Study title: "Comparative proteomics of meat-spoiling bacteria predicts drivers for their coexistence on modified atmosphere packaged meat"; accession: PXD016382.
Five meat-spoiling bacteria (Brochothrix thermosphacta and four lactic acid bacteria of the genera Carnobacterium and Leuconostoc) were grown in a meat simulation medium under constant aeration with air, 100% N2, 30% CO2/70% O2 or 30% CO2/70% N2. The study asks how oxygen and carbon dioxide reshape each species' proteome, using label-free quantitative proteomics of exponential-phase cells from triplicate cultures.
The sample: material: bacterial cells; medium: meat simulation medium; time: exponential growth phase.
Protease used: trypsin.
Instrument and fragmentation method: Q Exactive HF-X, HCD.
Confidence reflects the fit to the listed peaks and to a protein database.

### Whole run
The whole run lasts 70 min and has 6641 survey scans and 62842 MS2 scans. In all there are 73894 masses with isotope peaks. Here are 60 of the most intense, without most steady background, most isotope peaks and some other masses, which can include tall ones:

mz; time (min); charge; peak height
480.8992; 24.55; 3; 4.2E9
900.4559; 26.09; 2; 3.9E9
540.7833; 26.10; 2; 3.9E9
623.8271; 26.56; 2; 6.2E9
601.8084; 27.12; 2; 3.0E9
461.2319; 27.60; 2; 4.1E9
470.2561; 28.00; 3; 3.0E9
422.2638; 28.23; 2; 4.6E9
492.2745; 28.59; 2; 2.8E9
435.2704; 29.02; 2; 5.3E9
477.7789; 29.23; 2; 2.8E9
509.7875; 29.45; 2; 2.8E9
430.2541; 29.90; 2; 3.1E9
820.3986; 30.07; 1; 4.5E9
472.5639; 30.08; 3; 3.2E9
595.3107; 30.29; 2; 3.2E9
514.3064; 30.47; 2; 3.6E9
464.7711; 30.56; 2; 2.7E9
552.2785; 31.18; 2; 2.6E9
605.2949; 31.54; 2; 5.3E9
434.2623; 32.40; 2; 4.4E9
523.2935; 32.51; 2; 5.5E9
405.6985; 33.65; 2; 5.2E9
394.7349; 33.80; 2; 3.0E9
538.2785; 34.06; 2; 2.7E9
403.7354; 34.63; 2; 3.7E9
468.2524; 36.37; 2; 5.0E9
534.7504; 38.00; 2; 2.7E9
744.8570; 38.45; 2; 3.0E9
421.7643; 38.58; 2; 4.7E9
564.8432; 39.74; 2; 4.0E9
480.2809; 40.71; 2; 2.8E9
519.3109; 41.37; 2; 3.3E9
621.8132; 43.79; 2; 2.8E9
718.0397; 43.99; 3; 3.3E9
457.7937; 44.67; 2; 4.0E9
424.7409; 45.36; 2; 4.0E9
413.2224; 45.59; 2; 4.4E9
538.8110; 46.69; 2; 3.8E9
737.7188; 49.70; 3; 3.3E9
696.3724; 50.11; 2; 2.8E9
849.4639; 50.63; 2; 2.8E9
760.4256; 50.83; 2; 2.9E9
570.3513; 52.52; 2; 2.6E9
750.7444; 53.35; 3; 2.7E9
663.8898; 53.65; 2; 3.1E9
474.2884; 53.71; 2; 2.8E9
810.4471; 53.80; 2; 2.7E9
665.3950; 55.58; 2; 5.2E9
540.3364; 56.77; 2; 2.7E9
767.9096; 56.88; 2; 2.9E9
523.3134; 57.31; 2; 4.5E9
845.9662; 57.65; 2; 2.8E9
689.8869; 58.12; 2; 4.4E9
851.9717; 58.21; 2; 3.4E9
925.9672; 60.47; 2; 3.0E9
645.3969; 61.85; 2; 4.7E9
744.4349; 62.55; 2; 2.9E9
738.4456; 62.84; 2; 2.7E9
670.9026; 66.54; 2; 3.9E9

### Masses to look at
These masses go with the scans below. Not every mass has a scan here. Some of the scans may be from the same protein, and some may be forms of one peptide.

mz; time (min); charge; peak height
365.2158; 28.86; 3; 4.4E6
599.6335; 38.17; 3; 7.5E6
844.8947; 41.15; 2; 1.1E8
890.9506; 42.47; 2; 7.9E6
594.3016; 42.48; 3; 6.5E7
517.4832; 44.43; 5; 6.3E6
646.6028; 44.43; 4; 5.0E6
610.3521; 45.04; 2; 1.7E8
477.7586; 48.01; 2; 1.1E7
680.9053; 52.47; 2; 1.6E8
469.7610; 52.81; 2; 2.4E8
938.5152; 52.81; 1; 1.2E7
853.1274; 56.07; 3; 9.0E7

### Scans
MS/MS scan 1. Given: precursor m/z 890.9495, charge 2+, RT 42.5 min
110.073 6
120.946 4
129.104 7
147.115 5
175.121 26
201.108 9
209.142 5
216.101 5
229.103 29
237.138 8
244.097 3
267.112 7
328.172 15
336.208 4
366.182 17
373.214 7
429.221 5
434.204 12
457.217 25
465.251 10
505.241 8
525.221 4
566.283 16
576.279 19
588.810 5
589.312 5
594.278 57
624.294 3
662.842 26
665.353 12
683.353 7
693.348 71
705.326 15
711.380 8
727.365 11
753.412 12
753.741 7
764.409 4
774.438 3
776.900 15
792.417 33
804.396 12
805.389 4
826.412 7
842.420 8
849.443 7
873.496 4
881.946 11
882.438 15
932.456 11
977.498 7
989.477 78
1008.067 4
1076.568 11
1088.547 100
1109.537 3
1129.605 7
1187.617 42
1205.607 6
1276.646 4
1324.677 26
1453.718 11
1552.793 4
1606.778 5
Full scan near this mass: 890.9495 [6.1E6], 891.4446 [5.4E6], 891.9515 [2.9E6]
Top hit: PMVEHVVGQVEAAGSDR [very strong]
Marked peaks:
110.073  Imm-H
175.121  y1
201.108  a2
209.142  HV-CO internal
216.101  AGS internal
229.103  b2
237.138  HV internal
267.112  EH internal
328.172  b3
336.208  HVV internal
366.182  VEH internal
429.221  a4
434.204  y4
457.217  b4
465.251  VEHV internal
505.241  y5
566.283  a5
576.279  y6
594.278  b5
662.842  y13++
665.353  a6
693.348  b6
705.326  y7
727.365  y14++
776.900  y15++
792.417  b7
804.396  y8
842.420  y16++
849.443  b8
881.946  precursor-H2O++
882.438  precursor-NH3++
932.456  y9
977.498  b9
989.477  y10
1076.568  b10
1088.547  y11
1187.617  y12
1205.607  b11
1276.646  b12
1324.677  y13
1453.718  y14
1552.793  y15
1606.778  b16

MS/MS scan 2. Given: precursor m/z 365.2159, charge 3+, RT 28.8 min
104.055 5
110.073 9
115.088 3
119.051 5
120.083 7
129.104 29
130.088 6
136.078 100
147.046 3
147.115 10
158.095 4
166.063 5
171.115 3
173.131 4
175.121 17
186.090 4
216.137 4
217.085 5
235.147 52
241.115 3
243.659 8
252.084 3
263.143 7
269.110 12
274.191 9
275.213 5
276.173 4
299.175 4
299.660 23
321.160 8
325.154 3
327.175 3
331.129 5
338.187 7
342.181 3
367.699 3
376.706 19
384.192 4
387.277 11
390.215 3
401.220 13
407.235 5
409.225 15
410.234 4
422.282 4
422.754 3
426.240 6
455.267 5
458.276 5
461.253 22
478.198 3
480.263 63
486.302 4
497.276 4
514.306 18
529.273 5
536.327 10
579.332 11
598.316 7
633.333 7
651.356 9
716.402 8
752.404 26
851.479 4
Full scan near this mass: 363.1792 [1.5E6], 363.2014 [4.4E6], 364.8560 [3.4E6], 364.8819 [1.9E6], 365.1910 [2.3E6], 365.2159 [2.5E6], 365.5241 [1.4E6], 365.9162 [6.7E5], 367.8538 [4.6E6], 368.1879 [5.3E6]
Top hit: SKGQIVAAYR selected as M+1 [very strong]
Marked peaks:
136.078  Imm-Y
158.095  y1-NH3
175.121  y1
216.137  b2
299.175  GQI internal
321.160  y2-NH3
338.187  y2
384.192  b4-NH3
401.220  b4
409.225  y3
480.263  y4
497.276  b5-NH3
514.306  b5
579.332  y5

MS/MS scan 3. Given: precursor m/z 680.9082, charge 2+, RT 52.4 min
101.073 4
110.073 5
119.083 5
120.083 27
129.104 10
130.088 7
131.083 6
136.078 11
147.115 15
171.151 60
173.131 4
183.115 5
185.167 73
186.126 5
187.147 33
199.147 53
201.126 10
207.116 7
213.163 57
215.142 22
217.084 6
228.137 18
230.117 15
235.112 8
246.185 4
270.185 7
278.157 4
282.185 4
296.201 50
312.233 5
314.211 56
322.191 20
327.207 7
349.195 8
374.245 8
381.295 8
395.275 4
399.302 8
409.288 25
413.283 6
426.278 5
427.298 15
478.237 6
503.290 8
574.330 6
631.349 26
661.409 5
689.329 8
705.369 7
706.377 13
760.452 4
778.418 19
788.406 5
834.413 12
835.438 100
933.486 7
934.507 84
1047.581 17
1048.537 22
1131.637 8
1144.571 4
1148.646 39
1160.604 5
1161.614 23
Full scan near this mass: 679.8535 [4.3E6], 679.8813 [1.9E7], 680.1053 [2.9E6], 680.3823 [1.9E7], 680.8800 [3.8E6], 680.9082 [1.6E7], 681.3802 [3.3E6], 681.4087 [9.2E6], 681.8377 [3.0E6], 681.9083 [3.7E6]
Top hit: IVTIVGFGAEQVK [very strong]
Marked peaks:
101.073  Imm-Q
120.083  Imm-F
129.104  y1-H2O
130.088  y1-NH3
147.115  y1
173.131  VT-CO internal
183.115  VT-H2O internal
185.167  a2
187.147  TI-CO internal
201.126  VT internal
213.163  b2
215.142  TI internal
228.137  QV internal
246.185  y2
270.185  IVG internal
296.201  b3-H2O
314.211  b3
374.245  y3
399.302  a4
409.288  b4-H2O
413.283  VTIV internal
427.298  b4
503.290  y4
574.330  y5
631.349  y6
778.418  y7
835.438  y8
934.507  y9
1148.646  y11
Further peaks fit a co-eluting peptide: VVLNVENLEAMK (2+), giving b2 199.147, y2 278.157, b3 312.233, y3 349.195, b4 426.278, y4 478.237, y6 705.369, y7 834.413, y8 933.486

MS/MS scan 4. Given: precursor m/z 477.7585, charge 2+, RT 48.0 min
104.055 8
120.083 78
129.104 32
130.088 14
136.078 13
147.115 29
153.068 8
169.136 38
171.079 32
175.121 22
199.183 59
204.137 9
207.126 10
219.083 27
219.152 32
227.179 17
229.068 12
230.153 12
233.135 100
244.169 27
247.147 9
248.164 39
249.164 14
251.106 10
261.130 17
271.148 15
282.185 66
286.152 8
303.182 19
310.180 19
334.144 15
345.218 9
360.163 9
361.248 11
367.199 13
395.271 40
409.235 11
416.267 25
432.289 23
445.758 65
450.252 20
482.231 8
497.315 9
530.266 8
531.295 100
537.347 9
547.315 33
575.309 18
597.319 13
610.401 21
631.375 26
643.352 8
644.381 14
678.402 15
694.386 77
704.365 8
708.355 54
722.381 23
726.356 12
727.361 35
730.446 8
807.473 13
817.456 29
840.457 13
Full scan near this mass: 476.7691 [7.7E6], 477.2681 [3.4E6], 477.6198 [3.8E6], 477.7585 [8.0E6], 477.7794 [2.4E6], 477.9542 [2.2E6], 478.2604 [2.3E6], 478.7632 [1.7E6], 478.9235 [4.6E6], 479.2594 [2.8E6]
Top hit: M(ox)LFDALTK [very strong]
Marked peaks:
104.055  Imm-M
120.083  Imm-F
129.104  y1-H2O
130.088  y1-NH3
147.115  y1
230.153  y2-H2O
233.135  a2
248.164  y2
261.130  b2
334.144  FDA internal
361.248  y3
432.289  y4
445.758  precursor-CH4SO++
530.266  b5-CH4SO
547.315  y5
643.352  b6-CH4SO
694.386  y6
807.473  y7
Further peaks fit a co-eluting peptide: TKLPGLVFTETPK (3+), giving y2 244.169, y3 345.218, b5 497.315, y5 575.309, b6 610.401, y6 722.381

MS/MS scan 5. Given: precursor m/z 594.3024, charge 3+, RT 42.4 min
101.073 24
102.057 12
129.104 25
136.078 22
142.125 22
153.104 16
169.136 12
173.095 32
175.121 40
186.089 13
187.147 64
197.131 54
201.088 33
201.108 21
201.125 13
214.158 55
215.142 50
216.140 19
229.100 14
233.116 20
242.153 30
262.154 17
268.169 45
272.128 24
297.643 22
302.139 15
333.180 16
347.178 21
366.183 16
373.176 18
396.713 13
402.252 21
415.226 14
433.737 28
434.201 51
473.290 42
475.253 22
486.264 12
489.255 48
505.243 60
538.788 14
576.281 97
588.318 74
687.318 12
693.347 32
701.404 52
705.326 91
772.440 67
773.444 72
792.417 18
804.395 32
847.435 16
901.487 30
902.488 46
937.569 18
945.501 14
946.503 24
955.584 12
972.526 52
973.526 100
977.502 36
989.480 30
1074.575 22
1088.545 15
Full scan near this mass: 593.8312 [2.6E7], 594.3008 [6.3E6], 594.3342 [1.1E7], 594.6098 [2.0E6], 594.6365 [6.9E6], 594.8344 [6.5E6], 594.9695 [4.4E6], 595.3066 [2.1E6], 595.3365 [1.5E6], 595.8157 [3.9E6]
The same neutral mass as scan 1, at another charge and at about the same time. The peaks in common include scan 1's y1, y4, y5, y6, y7, y8, y10 and y11.
Top hit: PMVEHVVGQVEAAGSDR [very strong]
Marked peaks:
101.073  Imm-Q
102.057  Imm-E
175.121  y1
201.108  a2
272.128  EAA internal
297.643  b5++
347.178  b6++
366.183  VEH internal
396.713  b7++
434.201  y4
489.255  b9++
505.243  y5
538.788  b10++
576.281  y6
687.318  y7-H2O
693.347  b6
705.326  y7
792.417  b7
804.395  y8
977.502  b9
989.480  y10
1088.545  y11

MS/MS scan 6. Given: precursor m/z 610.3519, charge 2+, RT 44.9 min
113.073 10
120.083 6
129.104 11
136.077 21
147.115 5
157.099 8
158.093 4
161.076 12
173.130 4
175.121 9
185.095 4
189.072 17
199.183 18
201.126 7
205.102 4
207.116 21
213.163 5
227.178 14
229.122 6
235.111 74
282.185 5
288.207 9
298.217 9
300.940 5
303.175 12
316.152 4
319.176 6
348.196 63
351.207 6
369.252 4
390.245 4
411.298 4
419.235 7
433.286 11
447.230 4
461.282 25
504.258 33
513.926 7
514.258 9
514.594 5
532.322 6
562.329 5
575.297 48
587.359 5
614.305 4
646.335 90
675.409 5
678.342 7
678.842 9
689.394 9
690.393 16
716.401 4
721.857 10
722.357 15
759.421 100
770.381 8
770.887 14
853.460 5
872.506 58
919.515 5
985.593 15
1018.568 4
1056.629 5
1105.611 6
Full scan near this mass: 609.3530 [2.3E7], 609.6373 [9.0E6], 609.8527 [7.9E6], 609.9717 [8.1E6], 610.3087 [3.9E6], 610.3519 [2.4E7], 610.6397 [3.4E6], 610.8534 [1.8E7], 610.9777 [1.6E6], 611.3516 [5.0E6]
Top hit: YAIILAAGQGSR [very strong]
Marked peaks:
136.077  Imm-Y
158.093  y1-NH3
175.121  y1
199.183  II-CO internal
207.116  a2
227.178  II internal
235.111  b2
298.217  AII internal
319.176  y3
348.196  b3
369.252  ILAA internal
433.286  a4
461.282  b4
504.258  y5
575.297  y6
646.335  y7
759.421  y8
872.506  y9
985.593  y10
1056.629  y11

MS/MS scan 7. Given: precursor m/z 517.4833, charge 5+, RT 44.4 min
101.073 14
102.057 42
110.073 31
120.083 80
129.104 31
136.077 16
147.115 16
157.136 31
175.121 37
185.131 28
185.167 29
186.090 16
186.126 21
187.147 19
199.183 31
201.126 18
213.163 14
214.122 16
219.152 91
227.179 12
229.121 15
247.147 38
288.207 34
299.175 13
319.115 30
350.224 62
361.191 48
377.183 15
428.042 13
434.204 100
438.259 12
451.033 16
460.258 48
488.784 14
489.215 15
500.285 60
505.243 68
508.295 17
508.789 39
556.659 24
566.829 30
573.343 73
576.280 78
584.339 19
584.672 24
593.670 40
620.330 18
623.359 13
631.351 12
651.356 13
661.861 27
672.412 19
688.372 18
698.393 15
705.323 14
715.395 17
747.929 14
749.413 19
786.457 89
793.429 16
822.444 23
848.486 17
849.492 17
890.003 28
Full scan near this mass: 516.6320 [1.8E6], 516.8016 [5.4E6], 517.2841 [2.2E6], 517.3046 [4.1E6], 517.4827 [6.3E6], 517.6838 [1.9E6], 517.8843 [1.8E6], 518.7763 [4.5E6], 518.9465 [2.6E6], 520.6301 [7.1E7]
Top hit: VLHPVAGKPMVEHVVGQVEAAGSDR selected as M+1 [strong]
Marked peaks:
101.073  Imm-Q
102.057  Imm-E
110.073  Imm-H
175.121  y1
185.167  a2
213.163  b2
350.224  b3
377.183  y3
434.204  y4
505.243  y5
576.280  y6
593.670  b17+++
698.393  b13++
705.323  y7
747.929  b14++
890.003  b17++

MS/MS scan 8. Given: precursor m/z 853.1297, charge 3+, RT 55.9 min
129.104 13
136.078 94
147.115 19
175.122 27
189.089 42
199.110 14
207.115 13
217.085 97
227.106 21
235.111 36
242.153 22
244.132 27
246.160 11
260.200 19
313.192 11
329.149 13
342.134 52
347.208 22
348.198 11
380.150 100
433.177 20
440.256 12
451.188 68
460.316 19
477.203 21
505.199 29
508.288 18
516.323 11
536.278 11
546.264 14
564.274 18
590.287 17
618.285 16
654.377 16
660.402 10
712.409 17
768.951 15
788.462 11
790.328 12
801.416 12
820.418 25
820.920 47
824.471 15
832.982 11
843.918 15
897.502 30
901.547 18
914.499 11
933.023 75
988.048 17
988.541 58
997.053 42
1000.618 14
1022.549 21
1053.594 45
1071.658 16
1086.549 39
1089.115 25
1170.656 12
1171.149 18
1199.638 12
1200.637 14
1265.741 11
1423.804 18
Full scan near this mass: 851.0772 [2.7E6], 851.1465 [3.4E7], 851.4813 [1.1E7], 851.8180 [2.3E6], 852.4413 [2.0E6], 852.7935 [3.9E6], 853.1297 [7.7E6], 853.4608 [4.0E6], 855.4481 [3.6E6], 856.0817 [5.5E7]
Top hit: SEYALQAEQLGTGHAVLQAESLLK selected as M+1 [very strong]
Marked peaks:
129.104  y1-H2O
136.078  Imm-Y
147.115  y1
189.089  a2
207.115  YA-CO internal
217.085  b2
235.111  YA internal
242.153  LQ internal
260.200  y2
313.192  ALQ internal
329.149  QAE internal
348.198  YAL internal
380.150  b3
433.177  b4-H2O
451.188  b4
460.316  y4
536.278  a5
546.264  b5-H2O
564.274  b5
660.402  y6
712.409  y14++
768.951  y15++
788.462  y7
824.471  y16-NH3++
832.982  y16++
897.502  y17++
901.547  y8
933.023  y18++
988.048  y19-H2O++
988.541  y19-NH3++
997.053  y19++
1000.618  y9
1053.594  y20++
1071.658  y10
1089.115  y21++
1170.656  y22++
1171.149  y22++ isotope
1265.741  y12
1423.804  y14

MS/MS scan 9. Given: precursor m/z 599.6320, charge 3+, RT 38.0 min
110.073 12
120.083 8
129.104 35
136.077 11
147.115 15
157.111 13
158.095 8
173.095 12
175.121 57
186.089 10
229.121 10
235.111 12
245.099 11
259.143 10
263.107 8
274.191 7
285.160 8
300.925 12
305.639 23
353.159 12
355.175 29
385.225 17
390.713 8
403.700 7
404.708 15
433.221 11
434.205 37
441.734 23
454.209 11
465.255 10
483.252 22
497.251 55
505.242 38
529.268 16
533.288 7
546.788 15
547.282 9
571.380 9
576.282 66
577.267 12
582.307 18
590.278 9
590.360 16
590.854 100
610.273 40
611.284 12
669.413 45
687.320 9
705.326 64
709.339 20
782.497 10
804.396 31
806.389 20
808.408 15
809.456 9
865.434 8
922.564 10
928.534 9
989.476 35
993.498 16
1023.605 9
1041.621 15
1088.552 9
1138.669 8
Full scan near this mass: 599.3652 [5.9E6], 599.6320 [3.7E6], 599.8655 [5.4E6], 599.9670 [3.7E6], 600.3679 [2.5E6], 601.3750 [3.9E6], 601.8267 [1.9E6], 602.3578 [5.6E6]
Compared with scan 5, this peptide measures about 15.99 Da heavier. Shared peaks include scan 5's y1, y4, y5, y6, y7, y8, y10 and y11. Shifted by that mass, divided by the ion's charge: that scan's b5++ to 305.639, b6 to 709.339, b6++ to 355.175, b7 to 808.408, b7++ to 404.708.
Top hit: PM(ox)VEHVVGQVEAAGSDR [very strong]
Marked peaks:
110.073  Imm-H
157.111  y1-H2O
158.095  y1-NH3
175.121  y1
186.089  GQ internal
229.121  VE internal
245.099  b2
285.160  VGQ internal
305.639  b5++
355.175  b6++
404.708  b7++
433.221  b8++
434.205  y4
465.255  VEHV internal
497.251  b9++
505.242  y5
546.788  b10++
576.282  y6
610.273  b5
687.320  y7-H2O
705.326  y7
709.339  b6
804.396  y8
808.408  b7
865.434  b8
989.476  y10
993.498  b9
1088.552  y11

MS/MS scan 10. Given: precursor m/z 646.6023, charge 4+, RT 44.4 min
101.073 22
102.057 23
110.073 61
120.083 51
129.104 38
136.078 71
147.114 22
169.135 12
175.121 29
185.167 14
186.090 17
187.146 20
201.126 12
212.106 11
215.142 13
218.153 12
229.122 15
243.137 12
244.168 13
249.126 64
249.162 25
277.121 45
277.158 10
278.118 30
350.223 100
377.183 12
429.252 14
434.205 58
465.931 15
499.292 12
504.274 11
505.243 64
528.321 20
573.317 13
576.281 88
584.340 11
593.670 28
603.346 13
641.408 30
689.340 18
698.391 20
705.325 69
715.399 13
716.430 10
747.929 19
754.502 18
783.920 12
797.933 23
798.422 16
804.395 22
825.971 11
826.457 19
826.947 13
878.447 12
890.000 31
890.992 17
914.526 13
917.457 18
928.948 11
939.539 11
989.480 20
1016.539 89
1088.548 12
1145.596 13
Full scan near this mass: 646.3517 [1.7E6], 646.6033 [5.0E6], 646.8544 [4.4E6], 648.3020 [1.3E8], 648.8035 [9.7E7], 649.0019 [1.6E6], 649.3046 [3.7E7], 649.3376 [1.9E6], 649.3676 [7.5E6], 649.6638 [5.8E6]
Top hit: VLHPVAGKPMVEHVVGQVEAAGSDR selected as M+1 [very strong]
Marked peaks:
101.073  Imm-Q
102.057  Imm-E
110.073  Imm-H
175.121  y1
185.167  a2
186.090  GQ internal
201.126  VE-CO internal
229.122  VE internal
350.223  b3
377.183  y3
434.205  y4
465.931  b13+++
505.243  y5
576.281  y6
593.670  b17+++
698.391  b13++
705.325  y7
747.929  b14++
804.395  y8
825.971  b16++
890.000  b17++
939.539  b18++
989.480  y10
1088.548  y11

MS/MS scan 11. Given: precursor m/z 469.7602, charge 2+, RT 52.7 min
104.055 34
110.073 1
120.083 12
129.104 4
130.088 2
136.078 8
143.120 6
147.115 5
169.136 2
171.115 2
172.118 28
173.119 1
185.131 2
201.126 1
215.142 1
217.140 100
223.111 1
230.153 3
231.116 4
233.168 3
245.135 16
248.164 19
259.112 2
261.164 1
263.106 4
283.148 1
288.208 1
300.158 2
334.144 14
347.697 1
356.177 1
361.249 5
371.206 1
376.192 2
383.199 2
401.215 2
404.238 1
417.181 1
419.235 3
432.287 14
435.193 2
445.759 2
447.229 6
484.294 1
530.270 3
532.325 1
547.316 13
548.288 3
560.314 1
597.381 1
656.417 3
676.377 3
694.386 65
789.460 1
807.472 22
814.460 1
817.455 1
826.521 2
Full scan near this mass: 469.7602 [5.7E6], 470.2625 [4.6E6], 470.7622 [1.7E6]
Relative to scan 4, the neutral mass is about 16.00 Da lighter. Recurring here: scan 4's y1, y2, y3, y4, y5, y6 and y7. Shifted by that mass: that scan's b2 to 245.135.
Top hit: MLFDALTK [very strong]
Marked peaks:
104.055  Imm-M
120.083  Imm-F
129.104  y1-H2O
130.088  y1-NH3
147.115  y1
185.131  AL internal
215.142  LT internal
217.140  a2
230.153  y2-H2O
233.168  LF-CO internal
245.135  b2
248.164  y2
261.164  LF internal
263.106  FD internal
300.158  DAL internal
334.144  FDA internal
347.697  y6++
361.249  y3
376.192  LFD internal
404.238  y7++
432.287  y4
447.229  LFDA internal
547.316  y5
676.377  y6-H2O
694.386  y6
789.460  y7-H2O
807.472  y7

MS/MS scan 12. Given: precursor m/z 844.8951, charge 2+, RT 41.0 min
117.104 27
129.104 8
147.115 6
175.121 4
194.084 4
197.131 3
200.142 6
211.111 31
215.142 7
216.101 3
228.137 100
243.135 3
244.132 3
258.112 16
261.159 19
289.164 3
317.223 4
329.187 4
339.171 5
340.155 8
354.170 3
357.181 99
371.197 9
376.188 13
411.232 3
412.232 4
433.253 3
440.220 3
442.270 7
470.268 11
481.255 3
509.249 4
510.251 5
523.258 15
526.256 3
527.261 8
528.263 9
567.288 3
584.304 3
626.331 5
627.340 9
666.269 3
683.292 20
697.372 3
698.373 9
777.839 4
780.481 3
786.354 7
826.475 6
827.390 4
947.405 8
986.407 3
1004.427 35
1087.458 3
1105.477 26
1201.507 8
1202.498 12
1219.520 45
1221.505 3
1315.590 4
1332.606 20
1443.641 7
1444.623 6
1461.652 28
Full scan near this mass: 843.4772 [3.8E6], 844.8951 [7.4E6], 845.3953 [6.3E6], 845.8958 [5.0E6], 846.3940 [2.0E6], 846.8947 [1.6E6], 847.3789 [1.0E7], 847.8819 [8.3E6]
Top hit: VQEINTGTYC(cam)FDNK [very strong]
Marked peaks:
129.104  y1-H2O
147.115  y1
200.142  a2
211.111  b2-NH3
215.142  EI-CO internal
216.101  NT internal
228.137  b2
243.135  EI internal
244.132  y2-NH3
258.112  QE internal
261.159  y2
329.187  a3
339.171  b3-H2O
340.155  b3-NH3
357.181  b3
371.197  QEI internal
376.188  y3
442.270  a4
470.268  b4
523.258  y4
567.288  b5-NH3
666.269  y5-NH3
683.292  y5
786.354  y13-H2O++
947.405  y7
986.407  y8-H2O
1004.427  y8
1087.458  y9-H2O
1105.477  y9
1201.507  y10-H2O
1202.498  y10-NH3
1219.520  y10
1315.590  y11-NH3
1332.606  y11
1443.641  y12-H2O
1444.623  y12-NH3
1461.652  y12

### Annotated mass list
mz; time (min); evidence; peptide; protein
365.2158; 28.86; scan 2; SKGQIVAAYR selected as M+1; glmU
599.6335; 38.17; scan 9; PM(ox)VEHVVGQVEAAGSDR; glmU
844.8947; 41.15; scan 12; VQEINTGTYC(cam)FDNK; glmU
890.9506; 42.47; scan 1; PMVEHVVGQVEAAGSDR; glmU
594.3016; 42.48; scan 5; PMVEHVVGQVEAAGSDR; glmU
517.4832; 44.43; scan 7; VLHPVAGKPMVEHVVGQVEAAGSDR selected as M+1; glmU
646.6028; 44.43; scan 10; VLHPVAGKPMVEHVVGQVEAAGSDR selected as M+1; glmU
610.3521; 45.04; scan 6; YAIILAAGQGSR; glmU
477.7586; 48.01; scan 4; M(ox)LFDALTK; glmU
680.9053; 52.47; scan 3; IVTIVGFGAEQVK; glmU
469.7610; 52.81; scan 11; MLFDALTK; glmU
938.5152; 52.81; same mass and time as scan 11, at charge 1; MLFDALTK; glmU
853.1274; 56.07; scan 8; SEYALQAEQLGTGHAVLQAESLLK selected as M+1; glmU

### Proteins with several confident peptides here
- Scans 1, 2, 3, 4, 5, 6, 7, 8, 9, 10, 11 and 12: 8 peptides of Bifunctional protein GlmU (glmU, A0AAW9JRB1). These scans cover residues 5-16, 24-61, 68-91, 166-187 and 208-217 of its 455 residues.